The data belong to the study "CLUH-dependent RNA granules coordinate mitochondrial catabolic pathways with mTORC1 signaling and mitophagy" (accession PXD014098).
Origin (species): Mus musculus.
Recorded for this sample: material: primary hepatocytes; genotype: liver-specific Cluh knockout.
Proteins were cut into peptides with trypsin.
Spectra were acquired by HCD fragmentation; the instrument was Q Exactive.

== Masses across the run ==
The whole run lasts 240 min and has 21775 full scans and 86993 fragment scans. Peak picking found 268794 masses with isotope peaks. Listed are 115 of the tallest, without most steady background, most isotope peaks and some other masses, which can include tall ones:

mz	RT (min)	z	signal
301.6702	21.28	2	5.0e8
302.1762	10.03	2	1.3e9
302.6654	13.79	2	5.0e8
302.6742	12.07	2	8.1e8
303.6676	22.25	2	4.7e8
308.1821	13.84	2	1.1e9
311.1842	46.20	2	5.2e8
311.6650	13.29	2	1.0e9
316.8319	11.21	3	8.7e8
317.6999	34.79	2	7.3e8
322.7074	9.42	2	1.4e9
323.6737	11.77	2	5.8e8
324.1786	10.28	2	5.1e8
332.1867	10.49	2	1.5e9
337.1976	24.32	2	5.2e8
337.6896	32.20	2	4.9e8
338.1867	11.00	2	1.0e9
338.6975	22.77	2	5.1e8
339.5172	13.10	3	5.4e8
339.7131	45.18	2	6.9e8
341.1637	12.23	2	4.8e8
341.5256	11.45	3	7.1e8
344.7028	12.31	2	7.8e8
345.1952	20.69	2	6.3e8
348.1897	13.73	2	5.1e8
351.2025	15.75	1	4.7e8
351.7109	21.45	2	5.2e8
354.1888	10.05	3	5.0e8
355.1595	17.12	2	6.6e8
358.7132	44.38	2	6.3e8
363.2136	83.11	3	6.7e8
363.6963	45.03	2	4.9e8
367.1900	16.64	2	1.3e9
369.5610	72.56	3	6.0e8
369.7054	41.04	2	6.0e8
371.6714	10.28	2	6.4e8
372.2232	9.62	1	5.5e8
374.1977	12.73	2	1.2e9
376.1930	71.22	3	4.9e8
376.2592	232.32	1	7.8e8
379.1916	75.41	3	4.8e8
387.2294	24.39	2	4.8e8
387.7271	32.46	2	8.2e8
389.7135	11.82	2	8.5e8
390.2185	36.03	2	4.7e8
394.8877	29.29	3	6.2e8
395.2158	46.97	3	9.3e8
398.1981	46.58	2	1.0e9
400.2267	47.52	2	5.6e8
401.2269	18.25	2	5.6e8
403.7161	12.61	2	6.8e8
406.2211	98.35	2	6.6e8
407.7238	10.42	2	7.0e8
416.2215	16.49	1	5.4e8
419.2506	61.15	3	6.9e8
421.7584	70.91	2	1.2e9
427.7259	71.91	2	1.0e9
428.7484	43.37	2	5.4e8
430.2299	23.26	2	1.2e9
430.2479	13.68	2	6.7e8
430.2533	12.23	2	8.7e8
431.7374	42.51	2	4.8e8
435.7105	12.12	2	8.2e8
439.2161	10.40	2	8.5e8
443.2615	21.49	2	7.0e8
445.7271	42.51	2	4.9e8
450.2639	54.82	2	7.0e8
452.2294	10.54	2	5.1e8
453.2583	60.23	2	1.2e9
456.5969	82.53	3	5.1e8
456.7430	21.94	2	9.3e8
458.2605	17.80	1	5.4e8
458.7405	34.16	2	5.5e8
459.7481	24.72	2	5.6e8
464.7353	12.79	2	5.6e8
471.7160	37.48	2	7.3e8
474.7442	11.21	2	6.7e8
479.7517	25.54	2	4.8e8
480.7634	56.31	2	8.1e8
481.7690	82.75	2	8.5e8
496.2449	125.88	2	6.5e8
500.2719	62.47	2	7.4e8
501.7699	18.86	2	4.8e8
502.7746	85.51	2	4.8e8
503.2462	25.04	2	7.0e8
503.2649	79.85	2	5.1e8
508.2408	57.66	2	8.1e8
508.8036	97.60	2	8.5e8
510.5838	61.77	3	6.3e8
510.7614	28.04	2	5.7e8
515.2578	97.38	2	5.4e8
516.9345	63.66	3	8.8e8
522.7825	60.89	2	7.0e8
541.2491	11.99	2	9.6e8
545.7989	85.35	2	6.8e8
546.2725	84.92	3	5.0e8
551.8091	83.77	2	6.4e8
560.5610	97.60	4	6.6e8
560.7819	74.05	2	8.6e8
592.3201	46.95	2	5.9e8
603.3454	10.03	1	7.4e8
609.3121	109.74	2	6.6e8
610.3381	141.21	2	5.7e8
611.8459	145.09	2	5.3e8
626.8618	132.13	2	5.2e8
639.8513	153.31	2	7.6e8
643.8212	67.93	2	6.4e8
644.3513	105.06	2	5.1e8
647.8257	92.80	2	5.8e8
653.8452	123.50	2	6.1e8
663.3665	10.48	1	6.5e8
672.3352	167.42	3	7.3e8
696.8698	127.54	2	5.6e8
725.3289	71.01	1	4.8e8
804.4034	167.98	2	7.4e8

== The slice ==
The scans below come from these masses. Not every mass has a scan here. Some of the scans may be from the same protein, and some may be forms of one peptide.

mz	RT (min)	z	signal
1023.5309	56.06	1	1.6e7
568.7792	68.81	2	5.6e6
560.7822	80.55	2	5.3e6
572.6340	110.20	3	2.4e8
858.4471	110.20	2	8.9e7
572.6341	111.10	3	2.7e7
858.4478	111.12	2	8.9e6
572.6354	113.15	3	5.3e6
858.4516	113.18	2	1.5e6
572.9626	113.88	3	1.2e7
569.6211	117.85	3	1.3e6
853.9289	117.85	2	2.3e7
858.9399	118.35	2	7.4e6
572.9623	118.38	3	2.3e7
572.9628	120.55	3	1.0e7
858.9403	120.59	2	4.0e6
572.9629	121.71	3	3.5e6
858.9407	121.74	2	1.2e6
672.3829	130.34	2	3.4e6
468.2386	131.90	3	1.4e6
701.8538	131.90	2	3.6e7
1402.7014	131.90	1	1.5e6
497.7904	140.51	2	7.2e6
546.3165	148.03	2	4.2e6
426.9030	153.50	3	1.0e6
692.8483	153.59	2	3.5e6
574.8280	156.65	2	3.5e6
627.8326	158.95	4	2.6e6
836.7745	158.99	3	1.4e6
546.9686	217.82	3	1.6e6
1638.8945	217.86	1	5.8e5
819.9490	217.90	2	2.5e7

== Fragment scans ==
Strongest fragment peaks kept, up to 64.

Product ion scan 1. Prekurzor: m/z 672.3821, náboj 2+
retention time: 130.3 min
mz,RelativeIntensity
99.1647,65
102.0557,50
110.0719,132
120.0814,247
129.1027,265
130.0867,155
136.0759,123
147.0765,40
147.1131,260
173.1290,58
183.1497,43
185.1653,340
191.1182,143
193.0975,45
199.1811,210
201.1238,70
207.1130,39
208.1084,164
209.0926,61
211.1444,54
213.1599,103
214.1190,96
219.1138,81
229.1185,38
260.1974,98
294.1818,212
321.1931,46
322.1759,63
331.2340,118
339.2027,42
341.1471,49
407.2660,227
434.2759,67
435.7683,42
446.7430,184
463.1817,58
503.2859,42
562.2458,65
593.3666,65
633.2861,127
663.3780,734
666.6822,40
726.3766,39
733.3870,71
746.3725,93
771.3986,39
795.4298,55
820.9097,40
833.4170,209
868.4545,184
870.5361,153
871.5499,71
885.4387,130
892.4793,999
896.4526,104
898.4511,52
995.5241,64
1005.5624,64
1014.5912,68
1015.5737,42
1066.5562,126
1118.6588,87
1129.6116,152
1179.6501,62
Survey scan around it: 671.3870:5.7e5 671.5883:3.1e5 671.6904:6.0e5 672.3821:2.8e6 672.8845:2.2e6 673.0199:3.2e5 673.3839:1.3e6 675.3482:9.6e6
Ions assigned:
* 147.11 = y1 +K
* 260.20 = y2 +I
* 331.23 = y3 +A
* 593.37 = y5 +YV
* 795.43 = y7 +SD
* 892.48 = y8 +P
* 446.74 = y8++
* 1005.56 = y9 +I
* 503.29 = y9++
* 339.20 = b3 +QPI
* 129.10 = y1-H2O
* 130.09 = y1-NH3
* 208.11 = b2-H2O
* 209.09 = b2-NH3
* 321.19 = b3-H2O
* 322.18 = b3-NH3
* 434.28 = b4-H2O
* 733.39 = b7-H2O
* 896.45 = b8-H2O
* 995.52 = b9-H2O
* 1066.56 = b10-H2O
* 1179.65 = b11-H2O
* 663.38 = prec-H2O++
* 183.15 = int. PI-CO
* 211.14 = int. PI
* 463.18 = int. PSDY
* 633.29 = int. PSDYVA
* 136.08 = immonium Y
Top candidate: QPIIPSDYVAIK, confident
Protein: Carbamoyl-phosphate synthase [ammonia], mitochondrial (Cps1, Q8C196)

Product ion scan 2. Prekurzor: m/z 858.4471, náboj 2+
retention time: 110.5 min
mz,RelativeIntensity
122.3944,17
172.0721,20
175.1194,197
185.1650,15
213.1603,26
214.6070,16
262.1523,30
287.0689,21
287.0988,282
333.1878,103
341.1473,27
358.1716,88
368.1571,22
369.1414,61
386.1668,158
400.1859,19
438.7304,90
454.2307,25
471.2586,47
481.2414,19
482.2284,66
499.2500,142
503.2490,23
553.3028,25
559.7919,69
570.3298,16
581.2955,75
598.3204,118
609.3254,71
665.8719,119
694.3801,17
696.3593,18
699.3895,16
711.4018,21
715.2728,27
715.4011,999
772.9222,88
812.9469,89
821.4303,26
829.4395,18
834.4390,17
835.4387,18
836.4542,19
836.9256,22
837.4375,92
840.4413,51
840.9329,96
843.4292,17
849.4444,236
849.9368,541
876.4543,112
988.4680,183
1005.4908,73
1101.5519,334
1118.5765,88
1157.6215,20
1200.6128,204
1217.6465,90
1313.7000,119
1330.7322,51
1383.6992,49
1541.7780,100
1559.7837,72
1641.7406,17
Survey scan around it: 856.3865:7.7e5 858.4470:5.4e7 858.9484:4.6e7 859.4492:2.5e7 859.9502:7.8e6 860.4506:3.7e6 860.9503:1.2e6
Ions assigned:
* 175.12 = y1 +R
* 262.15 = y2 +S
* 333.19 = y3 +A
* 876.45 = y7
* 438.73 = y7++
* 1005.49 = y8 +E
* 503.25 = y8++
* 1118.58 = y9 +I
* 559.79 = y9++
* 1217.65 = y10 +V
* 609.33 = y10++
* 1330.73 = y11 +L
* 665.87 = y11++
* 715.40 = y12++ +V
* 772.92 = y13++ +D
* 172.07 = b2 +GN
* 287.10 = b3 +D
* 386.17 = b4 +V
* 499.25 = b5 +L
* 598.32 = b6 +V
* 711.40 = b7 +I
* 840.44 = b8 +E
* 1383.70 = b12
* 1541.78 = b14 +AS
* 699.39 = y6-NH3
* 988.47 = y8-NH3
* 1101.55 = y9-NH3
* 1200.61 = y10-NH3
* 1313.70 = y11-NH3
* 821.43 = y14-NH3++
* 368.16 = b4-H2O
* 369.14 = b4-NH3
* 481.24 = b5-H2O
* 482.23 = b5-NH3
* 581.30 = b6-NH3
* 694.38 = b7-NH3
* 358.17 = a4
* 471.26 = a5
* 570.33 = a6
* 849.44 = prec-H2O++
* 849.94 = prec-NH3++
* 185.17 = int. VL-CO
* 213.16 = int. VL
Top candidate: GNDVLVIEC[+57.0215]NLRASR, confident
Protein: Carbamoyl-phosphate synthase [ammonia], mitochondrial (Cps1, Q8C196)

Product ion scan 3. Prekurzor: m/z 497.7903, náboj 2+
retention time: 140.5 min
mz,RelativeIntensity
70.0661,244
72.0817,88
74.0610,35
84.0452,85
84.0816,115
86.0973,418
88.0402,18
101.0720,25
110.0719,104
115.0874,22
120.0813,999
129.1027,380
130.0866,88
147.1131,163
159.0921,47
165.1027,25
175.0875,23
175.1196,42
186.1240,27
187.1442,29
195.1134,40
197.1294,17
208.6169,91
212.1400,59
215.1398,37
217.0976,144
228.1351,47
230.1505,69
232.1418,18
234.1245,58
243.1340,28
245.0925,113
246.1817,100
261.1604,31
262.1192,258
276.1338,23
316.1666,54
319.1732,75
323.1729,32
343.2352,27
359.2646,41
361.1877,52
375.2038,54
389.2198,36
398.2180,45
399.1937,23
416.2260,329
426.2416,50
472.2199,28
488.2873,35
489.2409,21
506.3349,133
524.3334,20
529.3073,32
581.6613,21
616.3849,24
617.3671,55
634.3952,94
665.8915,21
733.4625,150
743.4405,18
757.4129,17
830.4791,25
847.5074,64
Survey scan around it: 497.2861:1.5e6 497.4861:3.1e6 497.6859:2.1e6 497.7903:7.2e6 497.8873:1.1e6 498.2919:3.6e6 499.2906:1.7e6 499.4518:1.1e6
Ions assigned:
* 147.11 = y1 +K
* 246.18 = y2 +V
* 359.26 = y3 +L
* 506.33 = y4 +F
* 634.40 = y5 +Q
* 733.46 = y6 +V
* 847.51 = y7 +N
* 262.12 = b2 +FN
* 361.19 = b3 +V
* 129.10 = y1-H2O
* 130.09 = y1-NH3
* 617.37 = y5-NH3
* 830.48 = y7-NH3
* 245.09 = b2-NH3
* 472.22 = b4-NH3
* 234.12 = a2
* 228.14 = int. VQ
* 261.16 = int. FL
* 276.13 = int. QF
* 375.20 = int. VQF
* 389.22 = int. QFL
* 488.29 = int. VQFL
* 72.08 = immonium V
* 84.05 = immonium Q-NH3
* 84.08 = immonium K-NH3
* 86.10 = immonium L/I
* 101.07 = immonium Q
* 120.08 = immonium F
Top candidate: FNVQFLVK, confident
Protein: Carbamoyl-phosphate synthase [ammonia], mitochondrial (Cps1, Q8C196)

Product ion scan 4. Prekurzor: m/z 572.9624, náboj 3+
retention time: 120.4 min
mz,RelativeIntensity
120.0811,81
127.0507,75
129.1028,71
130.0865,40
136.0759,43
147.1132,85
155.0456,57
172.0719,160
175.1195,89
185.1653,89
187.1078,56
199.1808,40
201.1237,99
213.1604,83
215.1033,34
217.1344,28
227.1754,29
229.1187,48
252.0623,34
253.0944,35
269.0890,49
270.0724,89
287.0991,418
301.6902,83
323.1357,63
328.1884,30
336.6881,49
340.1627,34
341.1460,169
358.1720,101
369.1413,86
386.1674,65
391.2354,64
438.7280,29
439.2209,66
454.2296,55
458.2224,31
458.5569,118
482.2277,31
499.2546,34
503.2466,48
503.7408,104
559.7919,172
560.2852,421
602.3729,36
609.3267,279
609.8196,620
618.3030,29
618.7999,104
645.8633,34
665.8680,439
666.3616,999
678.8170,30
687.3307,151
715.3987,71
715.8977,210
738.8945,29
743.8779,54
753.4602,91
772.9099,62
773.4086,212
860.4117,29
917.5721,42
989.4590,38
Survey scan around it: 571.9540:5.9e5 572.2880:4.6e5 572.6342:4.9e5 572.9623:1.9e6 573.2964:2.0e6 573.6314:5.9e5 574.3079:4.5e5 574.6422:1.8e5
Relative to scan 2, the neutral mass is about 0.99 Da heavier. Recurring here: scan 2's b2, b3, b4, b5 and y1. Shifted by that mass, divided by the ion's charge: that scan's y7++ to 439.22, y8++ to 503.74, y9++ to 560.29, y10++ to 609.82, y11++ to 666.36.
Ions assigned:
* 175.12 = y1 +R
* 602.37 = y5
* 301.69 = y5++
* 439.22 = y7++ +C[+57.0215]N[+0.9840]
* 503.74 = y8++ +E
* 560.29 = y9++ +I
* 609.82 = y10++ +V
* 666.36 = y11++ +L
* 715.90 = y12++ +V
* 773.41 = y13++ +D
* 172.07 = b2 +GN
* 287.10 = b3 +D
* 386.17 = b4 +V
* 499.25 = b5 +L
* 860.41 = y7-NH3
* 989.46 = y8-NH3
* 155.05 = b2-NH3
* 269.09 = b3-H2O
* 270.07 = b3-NH3
* 369.14 = b4-NH3
* 482.23 = b5-NH3
* 358.17 = a4
* 185.17 = int. VL-CO
* 187.11 = int. DV-CO
* 201.12 = int. N[+0.9840]L-CO
* 213.16 = int. VL
* 215.10 = int. DV
* 229.12 = int. N[+0.9840]L
* 328.19 = int. DVL
Top candidate: GNDVLVIEC[+57.0215]N[+0.9840]LRASR, confident
Protein: Carbamoyl-phosphate synthase [ammonia], mitochondrial (Cps1, Q8C196)

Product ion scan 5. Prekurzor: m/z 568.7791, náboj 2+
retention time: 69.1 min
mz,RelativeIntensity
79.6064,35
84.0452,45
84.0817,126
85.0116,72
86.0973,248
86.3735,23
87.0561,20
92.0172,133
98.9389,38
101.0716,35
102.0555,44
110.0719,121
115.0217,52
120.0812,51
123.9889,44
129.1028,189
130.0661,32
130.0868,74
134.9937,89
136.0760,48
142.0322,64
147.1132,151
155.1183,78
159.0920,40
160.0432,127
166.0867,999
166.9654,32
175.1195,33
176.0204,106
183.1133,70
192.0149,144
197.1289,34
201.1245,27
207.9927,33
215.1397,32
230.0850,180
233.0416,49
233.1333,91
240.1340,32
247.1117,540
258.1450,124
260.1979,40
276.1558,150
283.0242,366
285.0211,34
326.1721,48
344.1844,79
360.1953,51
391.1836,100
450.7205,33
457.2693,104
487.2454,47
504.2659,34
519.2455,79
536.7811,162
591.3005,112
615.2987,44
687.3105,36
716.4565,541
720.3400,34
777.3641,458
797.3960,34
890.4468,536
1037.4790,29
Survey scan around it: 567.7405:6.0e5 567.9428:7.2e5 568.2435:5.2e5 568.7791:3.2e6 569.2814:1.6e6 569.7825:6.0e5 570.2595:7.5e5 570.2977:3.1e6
Ions assigned:
* 147.11 = y1 +K
* 276.16 = y2 +E
* 391.18 = y3 +D
* 504.27 = y4 +I
* 591.30 = y5 +S
* 720.34 = y6 +E
* 777.36 = y7 +G
* 890.45 = y8 +I
* 1037.48 = y9 +M[+15.9949]
* 519.25 = y9++
* 247.11 = b2 +VM[+15.9949]
* 360.20 = b3 +I
* 129.10 = y1-H2O
* 130.09 = y1-NH3
* 258.15 = y2-H2O
* 487.25 = y4-NH3
* 183.11 = b2-CH4SO
* 536.78 = prec-CH4SO++
* 84.05 = immonium E-H2O
* 84.08 = immonium K-NH3
* 86.10 = immonium L/I
* 102.06 = immonium E
Top candidate: VM[+15.9949]IGESIDEK, confident
Protein: Carbamoyl-phosphate synthase [ammonia], mitochondrial (Cps1, Q8C196)

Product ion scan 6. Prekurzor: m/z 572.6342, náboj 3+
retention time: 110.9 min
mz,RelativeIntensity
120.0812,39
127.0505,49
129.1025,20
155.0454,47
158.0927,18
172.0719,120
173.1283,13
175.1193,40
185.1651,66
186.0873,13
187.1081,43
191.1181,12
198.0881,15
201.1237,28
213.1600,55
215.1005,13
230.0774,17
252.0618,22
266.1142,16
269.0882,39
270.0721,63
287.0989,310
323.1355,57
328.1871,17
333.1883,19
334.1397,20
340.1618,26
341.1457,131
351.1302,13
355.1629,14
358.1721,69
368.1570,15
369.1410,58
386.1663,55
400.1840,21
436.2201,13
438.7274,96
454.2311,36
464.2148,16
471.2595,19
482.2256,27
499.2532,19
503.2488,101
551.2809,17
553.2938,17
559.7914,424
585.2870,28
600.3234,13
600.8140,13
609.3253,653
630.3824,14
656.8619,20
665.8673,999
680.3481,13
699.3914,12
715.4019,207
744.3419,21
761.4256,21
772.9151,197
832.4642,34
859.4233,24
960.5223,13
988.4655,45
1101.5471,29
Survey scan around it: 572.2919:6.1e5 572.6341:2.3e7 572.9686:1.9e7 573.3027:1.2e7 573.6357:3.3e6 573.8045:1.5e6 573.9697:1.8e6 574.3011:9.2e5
The same neutral mass as scan 2, at another charge and at about the same time. Recurring here: that scan's y3, y7++, y8++, y9++, y10++, y11++, y12++ and y13++.
Ions assigned:
* 175.12 = y1 +R
* 333.19 = y3 +AS
* 438.73 = y7++
* 503.25 = y8++ +E
* 559.79 = y9++ +I
* 609.33 = y10++ +V
* 665.87 = y11++ +L
* 715.40 = y12++ +V
* 772.92 = y13++ +D
* 172.07 = b2 +GN
* 287.10 = b3 +D
* 386.17 = b4 +V
* 499.25 = b5 +L
* 158.09 = y1-NH3
* 699.39 = y6-NH3
* 859.42 = y7-NH3
* 988.47 = y8-NH3
* 1101.55 = y9-NH3
* 551.28 = y9-NH3++
* 600.32 = y10-H2O++
* 600.81 = y10-NH3++
* 656.86 = y11-H2O++
* 155.05 = b2-NH3
* 269.09 = b3-H2O
* 270.07 = b3-NH3
* 368.16 = b4-H2O
* 369.14 = b4-NH3
* 482.23 = b5-NH3
* 358.17 = a4
* 471.26 = a5
* 185.17 = int. VL-CO
* 213.16 = int. VL
* 230.08 = int. ND
* 328.19 = int. DVL
Top candidate: GNDVLVIEC[+57.0215]NLRASR, confident
Protein: Carbamoyl-phosphate synthase [ammonia], mitochondrial (Cps1, Q8C196)

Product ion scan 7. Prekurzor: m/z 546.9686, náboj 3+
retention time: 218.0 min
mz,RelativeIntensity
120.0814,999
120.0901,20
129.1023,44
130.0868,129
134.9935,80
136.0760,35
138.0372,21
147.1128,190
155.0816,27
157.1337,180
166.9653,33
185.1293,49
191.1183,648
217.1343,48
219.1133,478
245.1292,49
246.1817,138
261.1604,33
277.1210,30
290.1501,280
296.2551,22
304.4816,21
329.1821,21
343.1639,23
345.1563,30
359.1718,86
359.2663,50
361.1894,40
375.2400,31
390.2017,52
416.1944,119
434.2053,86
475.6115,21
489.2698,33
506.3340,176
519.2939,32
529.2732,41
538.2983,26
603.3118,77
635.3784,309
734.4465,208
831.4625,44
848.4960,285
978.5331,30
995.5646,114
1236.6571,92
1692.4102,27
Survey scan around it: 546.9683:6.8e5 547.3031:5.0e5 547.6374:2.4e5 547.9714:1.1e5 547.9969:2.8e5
Relative to scan 3, the neutral mass is about 644.32 Da heavier. Shared peaks include that scan's y1, y2, y3 and y4.
Ions assigned:
* 147.11 = y1 +K
* 246.18 = y2 +V
* 359.27 = y3 +L
* 506.33 = y4 +F
* 635.38 = y5 +Q[+0.9840]
* 734.45 = y6 +V
* 848.50 = y7 +N
* 995.56 = y8 +F
* 1236.66 = y11 +SGP
* 219.11 = b2 +AF
* 290.15 = b3 +A
* 129.10 = y1-H2O
* 130.09 = y1-NH3
* 831.46 = y7-NH3
* 978.53 = y8-NH3
* 538.30 = y9-NH3++
* 529.27 = b6-H2O
* 191.12 = a2
* 155.08 = int. GP
* 157.13 = int. AI-CO
* 185.13 = int. AI
* 217.13 = int. PF-CO
* 245.13 = int. PF
* 261.16 = int. FL
* 277.12 = int. Q[+0.9840]F
* 329.18 = int. AISG
* 343.16 = int. NVQ[+0.9840]
* 359.17 = int. PFN
* 361.19 = int. FNV
* 390.20 = int. Q[+0.9840]FL
* 416.19 = int. GPFN
* 489.27 = int. VQ[+0.9840]FL
* 120.08 = immonium F
Top candidate: AFAISGPFNVQ[+0.9840]FLVK, confident
Protein: Carbamoyl-phosphate synthase [ammonia], mitochondrial (Cps1, Q8C196)

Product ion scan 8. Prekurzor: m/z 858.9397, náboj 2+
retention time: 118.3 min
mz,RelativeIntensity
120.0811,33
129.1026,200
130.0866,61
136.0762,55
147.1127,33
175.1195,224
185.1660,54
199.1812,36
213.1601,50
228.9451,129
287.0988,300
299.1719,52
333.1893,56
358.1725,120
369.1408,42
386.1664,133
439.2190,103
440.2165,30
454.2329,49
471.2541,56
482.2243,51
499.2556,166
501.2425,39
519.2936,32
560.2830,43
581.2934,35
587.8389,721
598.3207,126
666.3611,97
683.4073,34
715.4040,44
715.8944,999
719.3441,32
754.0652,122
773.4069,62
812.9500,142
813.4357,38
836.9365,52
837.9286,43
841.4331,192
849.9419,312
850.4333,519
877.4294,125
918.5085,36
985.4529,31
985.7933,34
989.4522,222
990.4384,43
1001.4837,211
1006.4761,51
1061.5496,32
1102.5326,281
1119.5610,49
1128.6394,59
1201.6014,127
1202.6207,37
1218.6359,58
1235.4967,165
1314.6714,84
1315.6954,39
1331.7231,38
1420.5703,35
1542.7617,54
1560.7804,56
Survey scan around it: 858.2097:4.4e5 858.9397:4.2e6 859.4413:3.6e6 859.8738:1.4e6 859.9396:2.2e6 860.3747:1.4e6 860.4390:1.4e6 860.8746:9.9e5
The same neutral mass as scan 4, in a different charge state, but 2 min earlier. Recurring here: scan 4's b4, b5, y1, y7++, y9++, y11++, y12++ and y13++.
Ions assigned:
* 175.12 = y1 +R
* 333.19 = y3 +AS
* 877.43 = y7
* 439.22 = y7++
* 1006.48 = y8 +E
* 1119.56 = y9 +I
* 560.28 = y9++
* 1218.64 = y10 +V
* 1331.72 = y11 +L
* 666.36 = y11++
* 715.89 = y12++ +V
* 773.41 = y13++ +D
* 287.10 = b3 +GND
* 386.17 = b4 +V
* 499.26 = b5 +L
* 598.32 = b6 +V
* 1542.76 = b14
* 989.45 = y8-NH3
* 1102.53 = y9-NH3
* 1201.60 = y10-NH3
* 369.14 = b4-NH3
* 482.22 = b5-NH3
* 581.29 = b6-NH3
* 358.17 = a4
* 471.25 = a5
* 849.94 = prec-H2O++
* 850.43 = prec-NH3++
* 185.17 = int. VL-CO
* 213.16 = int. VL
Top candidate: GNDVLVIEC[+57.0215]N[+0.9840]LRASR, likely
Protein: Carbamoyl-phosphate synthase [ammonia], mitochondrial (Cps1, Q8C196), if the peptide is right

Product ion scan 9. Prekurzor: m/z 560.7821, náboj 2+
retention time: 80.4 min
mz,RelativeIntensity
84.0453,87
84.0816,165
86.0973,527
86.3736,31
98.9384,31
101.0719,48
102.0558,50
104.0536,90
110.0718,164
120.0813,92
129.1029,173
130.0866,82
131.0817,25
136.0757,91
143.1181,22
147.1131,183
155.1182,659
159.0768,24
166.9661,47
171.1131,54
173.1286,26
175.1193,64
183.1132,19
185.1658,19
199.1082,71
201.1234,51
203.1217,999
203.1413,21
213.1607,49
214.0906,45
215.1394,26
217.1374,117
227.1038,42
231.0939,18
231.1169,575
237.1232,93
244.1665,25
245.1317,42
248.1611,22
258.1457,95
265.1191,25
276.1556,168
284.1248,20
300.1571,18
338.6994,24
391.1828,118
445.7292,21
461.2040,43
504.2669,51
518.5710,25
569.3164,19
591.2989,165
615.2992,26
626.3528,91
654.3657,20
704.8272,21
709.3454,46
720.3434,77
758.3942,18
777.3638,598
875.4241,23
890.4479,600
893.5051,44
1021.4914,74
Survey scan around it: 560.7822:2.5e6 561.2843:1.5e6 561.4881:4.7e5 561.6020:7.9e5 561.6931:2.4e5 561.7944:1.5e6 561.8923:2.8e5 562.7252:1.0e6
Compared with scan 5, the neutral mass is about 15.99 Da lighter. Recurring here: that scan's y1, y2, y3, y4, y5, y6, y7 and y8. Moved by the same mass: that scan's b2 to 231.12, y9 to 1021.49.
Ions assigned:
* 147.11 = y1 +K
* 276.16 = y2 +E
* 391.18 = y3 +D
* 504.27 = y4 +I
* 591.30 = y5 +S
* 720.34 = y6 +E
* 777.36 = y7 +G
* 890.45 = y8 +I
* 445.73 = y8++
* 1021.49 = y9 +M
* 231.12 = b2 +VM
* 129.10 = y1-H2O
* 130.09 = y1-NH3
* 258.15 = y2-H2O
* 203.12 = a2
* 143.12 = int. IG-CO
* 171.11 = int. IG
* 173.13 = int. SI-CO
* 183.11 = int. SI-H2O
* 201.12 = int. SI
* 217.14 = int. MI-CO
* 245.13 = int. MI
* 300.16 = int. IGE
* 84.05 = immonium E-H2O
* 84.08 = immonium K-NH3
* 86.10 = immonium L/I
* 102.06 = immonium E
* 104.05 = immonium M
Top candidate: VMIGESIDEK, confident
Protein: Carbamoyl-phosphate synthase [ammonia], mitochondrial (Cps1, Q8C196)

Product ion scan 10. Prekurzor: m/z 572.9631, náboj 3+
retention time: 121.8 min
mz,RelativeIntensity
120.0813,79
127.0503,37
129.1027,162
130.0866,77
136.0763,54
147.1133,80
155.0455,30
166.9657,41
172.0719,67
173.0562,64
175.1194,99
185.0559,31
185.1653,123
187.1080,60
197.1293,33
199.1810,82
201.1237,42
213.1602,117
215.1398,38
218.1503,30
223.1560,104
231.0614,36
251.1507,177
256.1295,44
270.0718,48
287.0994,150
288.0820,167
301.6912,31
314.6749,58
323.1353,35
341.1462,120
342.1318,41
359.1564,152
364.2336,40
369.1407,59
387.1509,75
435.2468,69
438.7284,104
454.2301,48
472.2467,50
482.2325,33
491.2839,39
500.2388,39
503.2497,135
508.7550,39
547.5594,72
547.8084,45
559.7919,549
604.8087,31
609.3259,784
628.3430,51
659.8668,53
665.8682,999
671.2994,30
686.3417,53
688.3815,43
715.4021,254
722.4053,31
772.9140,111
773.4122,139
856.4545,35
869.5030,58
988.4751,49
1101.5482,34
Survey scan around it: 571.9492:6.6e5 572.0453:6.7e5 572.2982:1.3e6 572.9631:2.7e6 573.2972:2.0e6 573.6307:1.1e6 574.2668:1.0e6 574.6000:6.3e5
Compared with scan 6, the neutral mass is about 0.99 Da heavier. Shared peaks include that scan's y1, y7++, y8++, y9++, y10++, y11++, y12++ and y13++. Moved by the same mass: that scan's b2 to 173.06, b3 to 288.08, b4 to 387.15, b5 to 500.24.
Ions assigned:
* 175.12 = y1 +R
* 301.69 = y5++
* 438.73 = y7++ +C[+57.0215]N
* 503.25 = y8++ +E
* 559.79 = y9++ +I
* 609.33 = y10++ +V
* 665.87 = y11++ +L
* 715.40 = y12++ +V
* 772.91 = y13++ +D
* 173.06 = b2 +GN[+0.9840]
* 288.08 = b3 +D
* 387.15 = b4 +V
* 500.24 = b5 +L
* 1101.55 = y9-NH3
* 155.05 = b2-H2O
* 270.07 = b3-H2O
* 369.14 = b4-H2O
* 359.16 = a4
* 185.17 = int. VL-CO
* 213.16 = int. VL
* 231.06 = int. N[+0.9840]D
* 773.41 = y13++ isotope
Top candidate: GN[+0.9840]DVLVIEC[+57.0215]NLRASR, probable
Protein: Carbamoyl-phosphate synthase [ammonia], mitochondrial (Cps1, Q8C196)

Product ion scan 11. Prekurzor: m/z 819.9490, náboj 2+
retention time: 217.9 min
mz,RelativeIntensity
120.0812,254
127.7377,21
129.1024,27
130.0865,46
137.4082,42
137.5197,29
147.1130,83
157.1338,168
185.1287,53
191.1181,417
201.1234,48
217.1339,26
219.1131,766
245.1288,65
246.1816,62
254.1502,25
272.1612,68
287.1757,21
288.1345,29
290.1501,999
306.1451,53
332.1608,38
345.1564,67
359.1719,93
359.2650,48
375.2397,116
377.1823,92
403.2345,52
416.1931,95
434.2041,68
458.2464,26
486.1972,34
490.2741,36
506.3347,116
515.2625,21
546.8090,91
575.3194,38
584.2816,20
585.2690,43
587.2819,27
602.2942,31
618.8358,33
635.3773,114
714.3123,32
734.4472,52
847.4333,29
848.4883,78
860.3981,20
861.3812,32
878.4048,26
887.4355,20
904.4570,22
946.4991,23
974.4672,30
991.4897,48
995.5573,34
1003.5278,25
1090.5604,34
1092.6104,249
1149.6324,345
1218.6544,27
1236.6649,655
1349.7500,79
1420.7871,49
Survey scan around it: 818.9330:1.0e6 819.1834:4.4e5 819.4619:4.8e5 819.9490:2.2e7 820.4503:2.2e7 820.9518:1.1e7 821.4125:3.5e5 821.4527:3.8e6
The same neutral mass as scan 7, in a different charge state and at about the same time. The peaks in common include scan 7's y2, y3, y4, y5, y6, y7, y8 and y11.
Ions assigned:
* 147.11 = y1 +K
* 246.18 = y2 +V
* 359.27 = y3 +L
* 506.33 = y4 +F
* 635.38 = y5 +Q[+0.9840]
* 734.45 = y6 +V
* 848.49 = y7 +N
* 995.56 = y8 +F
* 1092.61 = y9 +P
* 546.81 = y9++
* 1149.63 = y10 +G
* 575.32 = y10++
* 1236.66 = y11 +S
* 618.84 = y11++
* 1349.75 = y12 +I
* 1420.79 = y13 +A
* 219.11 = b2 +AF
* 290.15 = b3 +A
* 403.23 = b4 +I
* 129.10 = y1-H2O
* 130.09 = y1-NH3
* 1218.65 = y11-H2O
* 887.44 = b9-H2O
* 191.12 = a2
* 375.24 = a4
* 157.13 = int. AI-CO
* 185.13 = int. AI
* 201.12 = int. IS
* 217.13 = int. PF-CO
* 245.13 = int. PF
* 254.15 = int. AIS-H2O
* 272.16 = int. AIS
* 359.17 = int. PFN
* 416.19 = int. GPFN
* 587.28 = int. PFNVQ[+0.9840]
* 120.08 = immonium F
Top candidate: AFAISGPFNVQ[+0.9840]FLVK, confident
Protein: Carbamoyl-phosphate synthase [ammonia], mitochondrial (Cps1, Q8C196)

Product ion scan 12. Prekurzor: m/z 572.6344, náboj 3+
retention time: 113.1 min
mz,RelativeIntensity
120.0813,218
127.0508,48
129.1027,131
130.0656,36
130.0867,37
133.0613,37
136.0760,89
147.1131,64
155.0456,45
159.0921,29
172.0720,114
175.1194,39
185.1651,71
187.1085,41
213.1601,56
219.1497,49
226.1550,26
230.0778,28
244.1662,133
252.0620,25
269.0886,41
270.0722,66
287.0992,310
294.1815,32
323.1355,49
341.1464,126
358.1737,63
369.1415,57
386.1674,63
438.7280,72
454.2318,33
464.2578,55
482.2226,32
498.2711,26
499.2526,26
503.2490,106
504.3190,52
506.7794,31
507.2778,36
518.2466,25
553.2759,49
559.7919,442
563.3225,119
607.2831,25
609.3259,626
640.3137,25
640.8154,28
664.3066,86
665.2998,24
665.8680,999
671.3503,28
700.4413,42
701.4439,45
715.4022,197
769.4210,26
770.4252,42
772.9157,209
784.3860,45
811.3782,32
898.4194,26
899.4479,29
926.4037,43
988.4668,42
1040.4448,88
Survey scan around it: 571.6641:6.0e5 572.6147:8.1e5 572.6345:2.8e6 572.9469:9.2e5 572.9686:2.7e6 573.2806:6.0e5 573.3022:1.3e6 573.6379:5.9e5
Same precursor as scan 6, but 2 min later. Recurring here: that scan's y1, y7++, y8++, y9++, y10++, y11++, y12++ and y13++.
Ions assigned:
* 175.12 = y1 +R
* 438.73 = y7++
* 503.25 = y8++ +E
* 559.79 = y9++ +I
* 609.33 = y10++ +V
* 665.87 = y11++ +L
* 715.40 = y12++ +V
* 772.92 = y13++ +D
* 172.07 = b2 +GN
* 287.10 = b3 +D
* 386.17 = b4 +V
* 499.25 = b5 +L
* 988.47 = y8-NH3
* 155.05 = b2-NH3
* 269.09 = b3-H2O
* 270.07 = b3-NH3
* 369.14 = b4-NH3
* 482.22 = b5-NH3
* 358.17 = a4
* 185.17 = int. VL-CO
* 213.16 = int. VL
* 230.08 = int. ND
Top candidate: GNDVLVIEC[+57.0215]NLRASR, confident
Protein: Carbamoyl-phosphate synthase [ammonia], mitochondrial (Cps1, Q8C196)

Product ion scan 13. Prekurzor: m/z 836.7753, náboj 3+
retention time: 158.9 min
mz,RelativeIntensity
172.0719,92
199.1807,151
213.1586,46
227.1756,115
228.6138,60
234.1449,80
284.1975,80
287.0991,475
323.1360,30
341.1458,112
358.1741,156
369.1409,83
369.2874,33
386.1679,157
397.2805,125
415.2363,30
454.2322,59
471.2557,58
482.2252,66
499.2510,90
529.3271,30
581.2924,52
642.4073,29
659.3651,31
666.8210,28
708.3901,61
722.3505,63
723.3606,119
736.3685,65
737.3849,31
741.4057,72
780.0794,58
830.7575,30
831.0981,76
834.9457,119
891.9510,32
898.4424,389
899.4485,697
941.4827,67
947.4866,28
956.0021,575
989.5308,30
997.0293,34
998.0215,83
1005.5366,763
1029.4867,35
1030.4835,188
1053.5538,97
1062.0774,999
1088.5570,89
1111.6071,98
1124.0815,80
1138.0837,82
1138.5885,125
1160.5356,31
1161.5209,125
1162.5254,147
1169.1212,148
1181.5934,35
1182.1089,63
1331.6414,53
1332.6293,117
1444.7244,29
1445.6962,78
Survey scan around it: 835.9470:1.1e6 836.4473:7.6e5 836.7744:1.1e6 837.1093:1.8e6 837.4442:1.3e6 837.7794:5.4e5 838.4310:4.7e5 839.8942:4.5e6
Against scan 12, this peptide measures about 792.42 Da heavier. The peaks in common include that scan's b2, b3, b4 and b5. Moved by the same mass, divided by the ion's charge: that scan's y7++ to 834.95 (y14++ here), y8++ to 899.45 (y15++ here), y9++ to 956.00 (y16++ here), y10++ to 1005.54 (y17++ here), y11++ to 1062.08 (y18++ here).
Ions assigned:
* 234.14 = y2 +SK
* 834.95 = y14++
* 899.45 = y15++ +E
* 956.00 = y16++ +I
* 1005.54 = y17++ +V
* 1062.08 = y18++ +L
* 1111.61 = y19++ +V
* 741.41 = y19+++
* 1169.12 = y20++ +D
* 172.07 = b2 +GN
* 287.10 = b3 +D
* 386.17 = b4 +V
* 499.25 = b5 +L
* 1088.56 = b19++
* 1138.08 = b20++ +V
* 1181.59 = b21++ +S
* 947.49 = y16-NH3++
* 997.03 = y17-NH3++
* 1053.55 = y18-NH3++
* 369.14 = b4-NH3
* 482.23 = b5-NH3
* 581.29 = b6-NH3
* 358.17 = a4
* 471.26 = a5
* 830.76 = prec-H2O+++
* 831.10 = prec-NH3+++
* 213.16 = int. VL
* 1138.59 = b20++ isotope
Top candidate: GNDVLVIEC[+57.0215]NLRASRSFPFVSK, probable
Protein: Carbamoyl-phosphate synthase [ammonia], mitochondrial (Cps1, Q8C196)

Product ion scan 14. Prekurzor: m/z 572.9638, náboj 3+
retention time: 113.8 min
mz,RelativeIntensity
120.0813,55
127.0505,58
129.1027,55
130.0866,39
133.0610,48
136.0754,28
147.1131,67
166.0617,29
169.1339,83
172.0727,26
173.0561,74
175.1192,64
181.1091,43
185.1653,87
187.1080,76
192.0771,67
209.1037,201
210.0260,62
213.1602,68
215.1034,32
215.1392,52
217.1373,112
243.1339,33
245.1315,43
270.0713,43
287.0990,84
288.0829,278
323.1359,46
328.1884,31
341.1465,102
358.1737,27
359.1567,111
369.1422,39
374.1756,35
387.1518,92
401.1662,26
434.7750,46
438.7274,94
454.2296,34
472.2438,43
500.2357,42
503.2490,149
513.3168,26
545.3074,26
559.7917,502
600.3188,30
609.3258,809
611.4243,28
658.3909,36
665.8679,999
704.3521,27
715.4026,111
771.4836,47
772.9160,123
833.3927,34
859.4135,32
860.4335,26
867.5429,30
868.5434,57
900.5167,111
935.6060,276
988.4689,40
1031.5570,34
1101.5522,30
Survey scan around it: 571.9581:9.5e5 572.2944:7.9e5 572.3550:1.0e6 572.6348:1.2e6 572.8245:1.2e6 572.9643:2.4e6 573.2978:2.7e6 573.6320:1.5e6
The same precursor as scan 10, but 8 min earlier. The peaks in common include scan 10's y1, y7++, y8++, y9++, y10++, y11++, y12++ and y13++.
Ions assigned:
* 175.12 = y1 +R
* 438.73 = y7++
* 503.25 = y8++ +E
* 559.79 = y9++ +I
* 609.33 = y10++ +V
* 665.87 = y11++ +L
* 715.40 = y12++ +V
* 772.92 = y13++ +D
* 173.06 = b2 +GN[+0.9840]
* 288.08 = b3 +D
* 387.15 = b4 +V
* 500.24 = b5 +L
* 988.47 = y8-NH3
* 1101.55 = y9-NH3
* 600.32 = y10-H2O++
* 270.07 = b3-H2O
* 369.14 = b4-H2O
* 359.16 = a4
* 472.24 = a5
* 185.17 = int. VL-CO
* 187.11 = int. DV-CO
* 213.16 = int. VL
* 215.10 = int. DV
* 215.14 = int. IE-CO
* 243.13 = int. IE
* 328.19 = int. DVL
Top candidate: GN[+0.9840]DVLVIEC[+57.0215]NLRASR, confident
Protein: Carbamoyl-phosphate synthase [ammonia], mitochondrial (Cps1, Q8C196)

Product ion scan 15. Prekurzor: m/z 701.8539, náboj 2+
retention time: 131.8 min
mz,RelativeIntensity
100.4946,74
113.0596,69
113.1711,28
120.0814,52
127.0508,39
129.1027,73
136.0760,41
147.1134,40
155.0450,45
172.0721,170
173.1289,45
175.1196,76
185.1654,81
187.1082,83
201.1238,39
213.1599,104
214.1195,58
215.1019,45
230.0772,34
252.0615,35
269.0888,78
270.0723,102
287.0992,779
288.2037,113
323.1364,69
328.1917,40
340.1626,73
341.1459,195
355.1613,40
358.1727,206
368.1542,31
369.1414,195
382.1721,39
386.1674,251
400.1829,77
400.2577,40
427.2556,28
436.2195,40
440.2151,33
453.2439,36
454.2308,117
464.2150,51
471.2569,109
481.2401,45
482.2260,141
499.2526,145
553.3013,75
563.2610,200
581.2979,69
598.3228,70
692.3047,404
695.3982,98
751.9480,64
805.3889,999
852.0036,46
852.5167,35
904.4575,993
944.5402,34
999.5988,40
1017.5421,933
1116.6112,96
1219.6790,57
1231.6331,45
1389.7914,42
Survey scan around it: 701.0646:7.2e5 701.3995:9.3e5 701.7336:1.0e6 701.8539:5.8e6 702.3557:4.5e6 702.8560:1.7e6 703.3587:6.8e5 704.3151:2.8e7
Against scan 4, the neutral mass is about 314.17 Da lighter. Shared peaks include scan 4's b2, b3, b4, b5 and y1. Shifted by that mass: scan 4's y5 to 288.20 (y2 here).
Ions assigned:
* 175.12 = y1 +R
* 288.20 = y2 +L
* 563.26 = y4 +C[+57.0215]N[+0.9840]
* 692.30 = y5 +E
* 805.39 = y6 +I
* 904.46 = y7 +V
* 1017.54 = y8 +L
* 1116.61 = y9 +V
* 1231.63 = y10 +D
* 172.07 = b2 +GN
* 287.10 = b3 +D
* 386.17 = b4 +V
* 499.25 = b5 +L
* 598.32 = b6 +V
* 155.05 = b2-NH3
* 269.09 = b3-H2O
* 270.07 = b3-NH3
* 368.15 = b4-H2O
* 369.14 = b4-NH3
* 481.24 = b5-H2O
* 482.23 = b5-NH3
* 581.30 = b6-NH3
* 358.17 = a4
* 471.26 = a5
* 185.17 = int. VL-CO
* 187.11 = int. DV-CO
* 213.16 = int. VL
* 215.10 = int. DV
* 230.08 = int. ND
* 427.26 = int. DVLV
Top candidate: GNDVLVIEC[+57.0215]N[+0.9840]LR, confident
Protein: Carbamoyl-phosphate synthase [ammonia], mitochondrial (Cps1, Q8C196)

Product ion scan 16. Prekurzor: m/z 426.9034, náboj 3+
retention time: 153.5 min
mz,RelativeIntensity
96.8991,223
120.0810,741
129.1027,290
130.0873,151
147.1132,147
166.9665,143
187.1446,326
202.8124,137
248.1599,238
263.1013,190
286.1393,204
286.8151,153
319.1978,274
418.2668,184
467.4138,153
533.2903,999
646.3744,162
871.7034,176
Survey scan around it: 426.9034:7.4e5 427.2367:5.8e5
Ions assigned:
* 147.11 = y1 +K
* 248.16 = y2 +T
* 319.20 = y3 +A
* 418.27 = y4 +V
* 533.29 = y5 +D
* 646.37 = y6 +I
* 129.10 = y1-H2O
* 130.09 = y1-NH3
* 187.14 = a2
* 263.10 = int. DF
* 286.14 = int. DVA
* 120.08 = immonium F
Top candidate: TLGVDFIDVATK, confident
Protein: Carbamoyl-phosphate synthase [ammonia], mitochondrial (Cps1, Q8C196)

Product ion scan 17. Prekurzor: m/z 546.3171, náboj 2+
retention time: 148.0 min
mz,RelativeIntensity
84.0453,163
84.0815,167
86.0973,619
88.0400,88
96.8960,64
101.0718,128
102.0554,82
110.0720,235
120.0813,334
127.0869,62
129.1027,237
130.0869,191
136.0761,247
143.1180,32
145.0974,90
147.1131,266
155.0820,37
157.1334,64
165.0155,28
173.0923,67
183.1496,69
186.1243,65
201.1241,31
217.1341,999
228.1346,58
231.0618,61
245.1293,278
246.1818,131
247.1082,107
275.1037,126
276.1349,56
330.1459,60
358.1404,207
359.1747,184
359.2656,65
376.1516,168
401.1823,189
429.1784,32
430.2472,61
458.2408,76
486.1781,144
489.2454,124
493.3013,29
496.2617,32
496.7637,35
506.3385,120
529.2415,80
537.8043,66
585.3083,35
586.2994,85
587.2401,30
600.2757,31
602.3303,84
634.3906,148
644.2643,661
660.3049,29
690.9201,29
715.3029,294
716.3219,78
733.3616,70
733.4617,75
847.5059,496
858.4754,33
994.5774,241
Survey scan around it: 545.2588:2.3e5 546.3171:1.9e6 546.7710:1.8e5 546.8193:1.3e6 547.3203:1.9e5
Relative to scan 3, this peptide measures about 97.05 Da heavier. Recurring here: that scan's y1, y2, y3, y4, y5, y6 and y7. Shifted by that mass: that scan's b2 to 359.17 (b3 here), b3 to 458.24 (b4 here).
Ions assigned:
* 147.11 = y1 +K
* 246.18 = y2 +V
* 359.27 = y3 +L
* 506.34 = y4 +F
* 634.39 = y5 +Q
* 733.46 = y6 +V
* 847.51 = y7 +N
* 994.58 = y8 +F
* 245.13 = b2 +PF
* 359.17 = b3 +N
* 458.24 = b4 +V
* 586.30 = b5 +Q
* 733.36 = b6 +F
* 129.10 = y1-H2O
* 130.09 = y1-NH3
* 217.13 = a2
* 430.25 = a4
* 537.80 = prec-NH3++
* 228.13 = int. VQ
* 276.13 = int. QF
* 489.25 = int. FNVQ
* 84.05 = immonium Q-NH3
* 84.08 = immonium K-NH3
* 86.10 = immonium L/I
* 101.07 = immonium Q
* 120.08 = immonium F
Top candidate: PFNVQFLVK, confident
Protein: Carbamoyl-phosphate synthase [ammonia], mitochondrial (Cps1, Q8C196)

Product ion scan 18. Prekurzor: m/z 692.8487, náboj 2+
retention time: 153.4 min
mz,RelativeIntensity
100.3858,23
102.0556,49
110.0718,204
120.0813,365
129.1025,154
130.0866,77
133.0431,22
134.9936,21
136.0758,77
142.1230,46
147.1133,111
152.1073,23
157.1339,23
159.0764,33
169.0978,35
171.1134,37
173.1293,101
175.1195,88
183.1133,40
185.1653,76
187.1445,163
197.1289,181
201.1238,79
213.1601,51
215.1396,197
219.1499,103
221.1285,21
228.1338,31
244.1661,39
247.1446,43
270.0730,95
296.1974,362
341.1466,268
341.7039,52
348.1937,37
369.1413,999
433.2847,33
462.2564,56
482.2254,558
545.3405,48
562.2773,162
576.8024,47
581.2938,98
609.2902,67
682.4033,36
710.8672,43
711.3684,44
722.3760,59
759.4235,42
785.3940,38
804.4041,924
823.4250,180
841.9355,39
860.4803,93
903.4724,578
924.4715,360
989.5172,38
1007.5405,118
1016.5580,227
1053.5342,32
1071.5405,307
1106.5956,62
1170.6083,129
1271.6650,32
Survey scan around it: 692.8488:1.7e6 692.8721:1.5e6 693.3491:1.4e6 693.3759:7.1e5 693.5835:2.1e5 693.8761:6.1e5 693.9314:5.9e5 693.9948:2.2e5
Ions assigned:
* 175.12 = y1 +R
* 562.28 = y4 +C[+57.0215]NL
* 804.40 = y6 +IE
* 903.47 = y7 +V
* 1016.56 = y8 +L
* 270.07 = b3 +GN[-17.0265]D
* 369.14 = b4 +V
* 482.23 = b5 +L
* 581.29 = b6 +V
* 823.43 = b8 +IE
* 341.15 = a4
* 185.17 = int. VL-CO
* 213.16 = int. VL
* 228.13 = int. NL
* 102.06 = immonium E
* 133.04 = immonium C(cam)
Top candidate: GN[-17.0265]DVLVIEC[+57.0215]NLR, likely
Protein: Carbamoyl-phosphate synthase [ammonia], mitochondrial (Cps1, Q8C196), if the peptide is right

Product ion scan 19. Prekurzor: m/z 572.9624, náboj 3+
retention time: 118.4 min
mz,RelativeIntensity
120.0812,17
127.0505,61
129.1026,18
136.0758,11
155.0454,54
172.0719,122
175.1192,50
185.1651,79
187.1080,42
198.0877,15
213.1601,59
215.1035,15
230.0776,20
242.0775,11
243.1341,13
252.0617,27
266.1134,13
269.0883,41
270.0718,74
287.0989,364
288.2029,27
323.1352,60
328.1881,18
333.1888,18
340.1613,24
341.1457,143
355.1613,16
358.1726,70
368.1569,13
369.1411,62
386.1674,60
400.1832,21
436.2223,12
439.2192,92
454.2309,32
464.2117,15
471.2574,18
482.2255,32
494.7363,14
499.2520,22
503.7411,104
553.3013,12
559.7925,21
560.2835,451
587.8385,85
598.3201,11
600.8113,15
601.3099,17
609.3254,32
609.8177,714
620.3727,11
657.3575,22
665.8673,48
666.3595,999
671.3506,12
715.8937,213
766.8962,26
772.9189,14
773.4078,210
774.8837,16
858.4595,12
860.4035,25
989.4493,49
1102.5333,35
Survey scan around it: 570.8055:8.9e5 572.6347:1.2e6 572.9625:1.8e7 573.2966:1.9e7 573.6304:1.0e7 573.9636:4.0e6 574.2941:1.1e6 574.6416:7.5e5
Same precursor as scan 4, but 2 min earlier. Recurring here: that scan's y1, y7++, y8++, y9++, y10++, y11++, y12++ and y13++.
Ions assigned:
* 175.12 = y1 +R
* 333.19 = y3 +AS
* 439.22 = y7++
* 503.74 = y8++ +E
* 560.28 = y9++ +I
* 609.82 = y10++ +V
* 666.36 = y11++ +L
* 715.89 = y12++ +V
* 773.41 = y13++ +D
* 172.07 = b2 +GN
* 287.10 = b3 +D
* 386.17 = b4 +V
* 499.25 = b5 +L
* 598.32 = b6 +V
* 860.40 = y7-NH3
* 989.45 = y8-NH3
* 494.74 = y8-H2O++
* 1102.53 = y9-NH3
* 600.81 = y10-H2O++
* 601.31 = y10-NH3++
* 657.36 = y11-H2O++
* 155.05 = b2-NH3
* 269.09 = b3-H2O
* 270.07 = b3-NH3
* 368.16 = b4-H2O
* 369.14 = b4-NH3
* 482.23 = b5-NH3
* 358.17 = a4
* 471.26 = a5
* 185.17 = int. VL-CO
* 187.11 = int. DV-CO
* 213.16 = int. VL
* 215.10 = int. DV
* 230.08 = int. ND
* 243.13 = int. IE
* 328.19 = int. DVL
Top candidate: GNDVLVIEC[+57.0215]N[+0.9840]LRASR, probable
Protein: Carbamoyl-phosphate synthase [ammonia], mitochondrial (Cps1, Q8C196)

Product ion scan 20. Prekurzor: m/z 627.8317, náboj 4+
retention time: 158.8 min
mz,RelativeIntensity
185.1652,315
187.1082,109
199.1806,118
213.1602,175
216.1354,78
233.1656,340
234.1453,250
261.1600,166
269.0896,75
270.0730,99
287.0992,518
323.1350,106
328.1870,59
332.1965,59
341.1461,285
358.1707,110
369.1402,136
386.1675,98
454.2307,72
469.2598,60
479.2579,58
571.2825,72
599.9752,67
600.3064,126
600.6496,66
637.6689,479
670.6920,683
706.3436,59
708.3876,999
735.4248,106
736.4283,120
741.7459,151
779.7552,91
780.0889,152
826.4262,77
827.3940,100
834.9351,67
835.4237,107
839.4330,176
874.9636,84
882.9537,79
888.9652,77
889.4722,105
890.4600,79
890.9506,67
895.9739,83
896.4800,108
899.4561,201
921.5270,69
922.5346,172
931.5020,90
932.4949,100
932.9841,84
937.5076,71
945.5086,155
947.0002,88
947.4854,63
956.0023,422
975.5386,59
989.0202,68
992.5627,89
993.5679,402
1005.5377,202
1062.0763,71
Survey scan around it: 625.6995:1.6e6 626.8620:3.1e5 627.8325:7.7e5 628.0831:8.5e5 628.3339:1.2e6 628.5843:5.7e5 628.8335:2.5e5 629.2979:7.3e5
The same neutral mass as scan 13, at another charge and at about the same time. The peaks in common include scan 13's b3, b4, y2, y14++, y15++, y16++, y17++ and y18++.
Ions assigned:
* 234.15 = y2 +SK
* 834.94 = y14++
* 899.46 = y15++ +E
* 599.98 = y15+++
* 956.00 = y16++ +I
* 637.67 = y16+++
* 1005.54 = y17++ +V
* 670.69 = y17+++
* 1062.08 = y18++ +L
* 708.39 = y18+++
* 779.76 = y20+++ +DV
* 287.10 = b3 +GND
* 386.17 = b4 +V
* 216.14 = y2-H2O
* 826.43 = y14-NH3++
* 890.46 = y15-H2O++
* 890.95 = y15-NH3++
* 947.00 = y16-H2O++
* 947.49 = y16-NH3++
* 269.09 = b3-H2O
* 270.07 = b3-NH3
* 369.14 = b4-NH3
* 358.17 = a4
* 185.17 = int. VL-CO
* 187.11 = int. VS
* 213.16 = int. VL
* 328.19 = int. DVL
* 600.31 = y15+++ isotope
* 780.09 = y20+++ isotope
Top candidate: GNDVLVIEC[+57.0215]NLRASRSFPFVSK, probable
Protein: Carbamoyl-phosphate synthase [ammonia], mitochondrial (Cps1, Q8C196)

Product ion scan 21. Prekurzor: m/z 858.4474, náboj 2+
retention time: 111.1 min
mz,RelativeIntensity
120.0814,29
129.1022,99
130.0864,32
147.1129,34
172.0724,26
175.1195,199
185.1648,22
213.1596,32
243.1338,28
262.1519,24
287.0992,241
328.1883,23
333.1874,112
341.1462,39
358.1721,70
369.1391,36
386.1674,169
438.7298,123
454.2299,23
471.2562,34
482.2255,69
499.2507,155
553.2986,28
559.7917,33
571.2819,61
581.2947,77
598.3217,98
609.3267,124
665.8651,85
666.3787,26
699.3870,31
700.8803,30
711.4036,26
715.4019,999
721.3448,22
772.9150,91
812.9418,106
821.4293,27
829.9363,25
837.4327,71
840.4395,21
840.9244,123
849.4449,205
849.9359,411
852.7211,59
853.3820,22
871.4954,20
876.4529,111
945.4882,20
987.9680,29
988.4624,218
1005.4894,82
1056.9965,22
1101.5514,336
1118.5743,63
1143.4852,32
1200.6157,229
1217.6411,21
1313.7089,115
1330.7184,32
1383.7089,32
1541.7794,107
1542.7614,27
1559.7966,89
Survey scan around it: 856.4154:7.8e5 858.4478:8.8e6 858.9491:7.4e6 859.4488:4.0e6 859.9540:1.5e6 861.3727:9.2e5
Same neutral mass as scan 6, in a different charge state and at about the same time. Shared peaks include scan 6's y1, y3, y7++, y9++, y10++, y11++, y12++ and y13++.
Ions assigned:
* 175.12 = y1 +R
* 262.15 = y2 +S
* 333.19 = y3 +A
* 876.45 = y7
* 438.73 = y7++
* 1005.49 = y8 +E
* 1118.57 = y9 +I
* 559.79 = y9++
* 1217.64 = y10 +V
* 609.33 = y10++
* 1330.72 = y11 +L
* 665.87 = y11++
* 715.40 = y12++ +V
* 772.92 = y13++ +D
* 829.94 = y14++ +N
* 172.07 = b2 +GN
* 287.10 = b3 +D
* 386.17 = b4 +V
* 499.25 = b5 +L
* 598.32 = b6 +V
* 711.40 = b7 +I
* 840.44 = b8 +E
* 1383.71 = b12
* 1541.78 = b14 +AS
* 699.39 = y6-NH3
* 988.46 = y8-NH3
* 1101.55 = y9-NH3
* 1200.62 = y10-NH3
* 1313.71 = y11-NH3
* 821.43 = y14-NH3++
* 369.14 = b4-NH3
* 482.23 = b5-NH3
* 581.29 = b6-NH3
* 358.17 = a4
* 471.26 = a5
* 849.44 = prec-H2O++
* 849.94 = prec-NH3++
* 185.16 = int. VL-CO
* 213.16 = int. VL
* 243.13 = int. IE
* 328.19 = int. DVL
Top candidate: GNDVLVIEC[+57.0215]NLRASR, confident
Protein: Carbamoyl-phosphate synthase [ammonia], mitochondrial (Cps1, Q8C196)

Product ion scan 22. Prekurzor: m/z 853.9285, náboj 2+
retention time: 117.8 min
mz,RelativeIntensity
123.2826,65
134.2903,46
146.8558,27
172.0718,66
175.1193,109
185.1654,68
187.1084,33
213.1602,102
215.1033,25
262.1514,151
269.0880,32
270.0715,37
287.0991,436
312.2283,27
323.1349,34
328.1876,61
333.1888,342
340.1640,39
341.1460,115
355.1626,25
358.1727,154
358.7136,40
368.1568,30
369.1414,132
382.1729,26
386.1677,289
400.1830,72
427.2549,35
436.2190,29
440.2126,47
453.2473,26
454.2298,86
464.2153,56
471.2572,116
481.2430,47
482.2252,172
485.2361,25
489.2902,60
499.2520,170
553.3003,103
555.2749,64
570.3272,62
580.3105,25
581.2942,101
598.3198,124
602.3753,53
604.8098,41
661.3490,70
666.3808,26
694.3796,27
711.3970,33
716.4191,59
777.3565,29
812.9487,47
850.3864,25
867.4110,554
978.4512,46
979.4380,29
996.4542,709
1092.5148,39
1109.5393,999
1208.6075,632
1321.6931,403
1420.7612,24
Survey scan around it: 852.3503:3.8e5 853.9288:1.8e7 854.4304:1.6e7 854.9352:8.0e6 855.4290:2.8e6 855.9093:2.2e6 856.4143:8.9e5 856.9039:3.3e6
Compared with scan 2, the neutral mass is about 9.04 Da lighter. The peaks in common include that scan's b2, b3, b4, b5, b6, y1, y2 and y3. Shifted by that mass, divided by the ion's charge: that scan's y7 to 867.41, y8 to 996.45, y9 to 1109.54, y9++ to 555.27, y10 to 1208.61.
Ions assigned:
* 175.12 = y1 +R
* 262.15 = y2 +S
* 333.19 = y3 +A
* 489.29 = y4 +R
* 602.38 = y5 +L
* 716.42 = y6 +N
* 867.41 = y7 +C[+47.9847]
* 996.45 = y8 +E
* 1109.54 = y9 +I
* 555.27 = y9++
* 1208.61 = y10 +V
* 604.81 = y10++
* 1321.69 = y11 +L
* 661.35 = y11++
* 1420.76 = y12 +V
* 172.07 = b2 +GN
* 287.10 = b3 +D
* 386.17 = b4 +V
* 499.25 = b5 +L
* 598.32 = b6 +V
* 850.39 = y7-NH3
* 978.45 = y8-H2O
* 1092.51 = y9-NH3
* 269.09 = b3-H2O
* 270.07 = b3-NH3
* 368.16 = b4-H2O
* 369.14 = b4-NH3
* 481.24 = b5-H2O
* 482.23 = b5-NH3
* 580.31 = b6-H2O
* 581.29 = b6-NH3
* 694.38 = b7-NH3
* 358.17 = a4
* 471.26 = a5
* 570.33 = a6
* 185.17 = int. VL-CO
* 187.11 = int. DV-CO
* 213.16 = int. VL
* 215.10 = int. DV
* 312.23 = int. VLV
* 328.19 = int. DVL
* 427.25 = int. DVLV
Top candidate: GNDVLVIEC[+47.9847]NLRASR, probable
Protein: Carbamoyl-phosphate synthase [ammonia], mitochondrial (Cps1, Q8C196)

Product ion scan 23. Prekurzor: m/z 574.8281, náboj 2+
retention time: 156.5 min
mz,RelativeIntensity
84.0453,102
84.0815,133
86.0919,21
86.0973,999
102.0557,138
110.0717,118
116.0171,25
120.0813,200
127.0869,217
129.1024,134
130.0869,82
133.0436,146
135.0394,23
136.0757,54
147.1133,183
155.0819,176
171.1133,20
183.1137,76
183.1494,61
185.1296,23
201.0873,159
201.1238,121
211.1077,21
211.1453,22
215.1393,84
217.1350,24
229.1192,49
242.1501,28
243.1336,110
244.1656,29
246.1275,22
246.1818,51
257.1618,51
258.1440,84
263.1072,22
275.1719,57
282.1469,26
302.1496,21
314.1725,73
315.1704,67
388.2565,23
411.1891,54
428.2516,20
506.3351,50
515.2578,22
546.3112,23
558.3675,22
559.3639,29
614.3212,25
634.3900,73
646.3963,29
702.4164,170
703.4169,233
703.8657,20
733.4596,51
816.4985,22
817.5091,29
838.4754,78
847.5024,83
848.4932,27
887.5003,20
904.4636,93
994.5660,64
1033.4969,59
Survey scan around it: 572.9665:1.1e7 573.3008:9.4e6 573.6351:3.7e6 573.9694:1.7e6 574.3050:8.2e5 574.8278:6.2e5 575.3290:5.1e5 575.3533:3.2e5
Compared with scan 17, this peptide measures about 57.02 Da heavier. The peaks in common include scan 17's y1, y2, y4, y5, y6, y7 and y8. Moved by the same mass: scan 17's b2 to 302.15 (b3 here), b4 to 515.26 (b5 here).
Ions assigned:
* 147.11 = y1 +K
* 246.18 = y2 +V
* 506.34 = y4 +FL
* 634.39 = y5 +Q
* 733.46 = y6 +V
* 847.50 = y7 +N
* 994.57 = y8 +F
* 546.31 = y9++ +P
* 155.08 = b2 +GP
* 302.15 = b3 +F
* 515.26 = b5 +NV
* 129.10 = y1-H2O
* 130.09 = y1-NH3
* 127.09 = a2
* 84.05 = immonium Q-NH3
* 84.08 = immonium K-NH3
* 86.10 = immonium L/I
* 120.08 = immonium F
Top candidate: GPFNVQFLVK, confident
Protein: Carbamoyl-phosphate synthase [ammonia], mitochondrial (Cps1, Q8C196)

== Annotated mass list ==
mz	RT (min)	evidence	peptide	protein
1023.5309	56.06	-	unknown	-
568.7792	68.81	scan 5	VM[+15.9949]IGESIDEK	Cps1
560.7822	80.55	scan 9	VMIGESIDEK	Cps1
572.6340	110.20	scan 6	GNDVLVIEC[+57.0215]NLRASR	Cps1
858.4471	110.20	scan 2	GNDVLVIEC[+57.0215]NLRASR	Cps1
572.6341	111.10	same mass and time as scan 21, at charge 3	GNDVLVIEC[+57.0215]NLRASR	Cps1
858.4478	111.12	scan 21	GNDVLVIEC[+57.0215]NLRASR	Cps1
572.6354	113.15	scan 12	GNDVLVIEC[+57.0215]NLRASR	Cps1
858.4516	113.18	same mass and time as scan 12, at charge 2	GNDVLVIEC[+57.0215]NLRASR	Cps1
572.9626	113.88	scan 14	GN[+0.9840]DVLVIEC[+57.0215]NLRASR	Cps1
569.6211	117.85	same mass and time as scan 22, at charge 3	GNDVLVIEC[+47.9847]NLRASR	Cps1
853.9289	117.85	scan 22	GNDVLVIEC[+47.9847]NLRASR	Cps1
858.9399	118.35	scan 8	GNDVLVIEC[+57.0215]N[+0.9840]LRASR (uncertain)	Cps1, if the peptide is right
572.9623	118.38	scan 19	GNDVLVIEC[+57.0215]N[+0.9840]LRASR	Cps1
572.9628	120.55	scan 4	GNDVLVIEC[+57.0215]N[+0.9840]LRASR	Cps1
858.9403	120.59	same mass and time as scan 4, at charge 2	GNDVLVIEC[+57.0215]N[+0.9840]LRASR	Cps1
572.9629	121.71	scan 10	GN[+0.9840]DVLVIEC[+57.0215]NLRASR	Cps1
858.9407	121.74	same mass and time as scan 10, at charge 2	GN[+0.9840]DVLVIEC[+57.0215]NLRASR	Cps1
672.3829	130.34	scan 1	QPIIPSDYVAIK	Cps1
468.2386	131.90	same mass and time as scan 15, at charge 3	GNDVLVIEC[+57.0215]N[+0.9840]LR	Cps1
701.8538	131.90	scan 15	GNDVLVIEC[+57.0215]N[+0.9840]LR	Cps1
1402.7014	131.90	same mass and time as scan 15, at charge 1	GNDVLVIEC[+57.0215]N[+0.9840]LR	Cps1
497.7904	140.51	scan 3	FNVQFLVK	Cps1
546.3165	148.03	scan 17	PFNVQFLVK	Cps1
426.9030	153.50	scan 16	TLGVDFIDVATK	Cps1
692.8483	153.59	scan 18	GN[-17.0265]DVLVIEC[+57.0215]NLR (uncertain)	Cps1, if the peptide is right
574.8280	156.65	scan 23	GPFNVQFLVK	Cps1
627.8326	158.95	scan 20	GNDVLVIEC[+57.0215]NLRASRSFPFVSK	Cps1
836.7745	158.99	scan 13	GNDVLVIEC[+57.0215]NLRASRSFPFVSK	Cps1
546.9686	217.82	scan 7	AFAISGPFNVQ[+0.9840]FLVK	Cps1
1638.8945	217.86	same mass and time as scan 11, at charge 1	AFAISGPFNVQ[+0.9840]FLVK	Cps1
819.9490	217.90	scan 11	AFAISGPFNVQ[+0.9840]FLVK	Cps1

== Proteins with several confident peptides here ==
- Scans 1, 2, 3, 4, 5, 6, 7, 9, 10, 11, 12, 13, 14, 15, 16, 17, 19, 20, 21, 22 and 23: 10 peptides of Carbamoyl-phosphate synthase [ammonia], mitochondrial (Cps1, Q8C196). These scans cover residues 1233-1291 and 1298-1309 of its 1500 residues. Scans 8 and 18 may belong here too.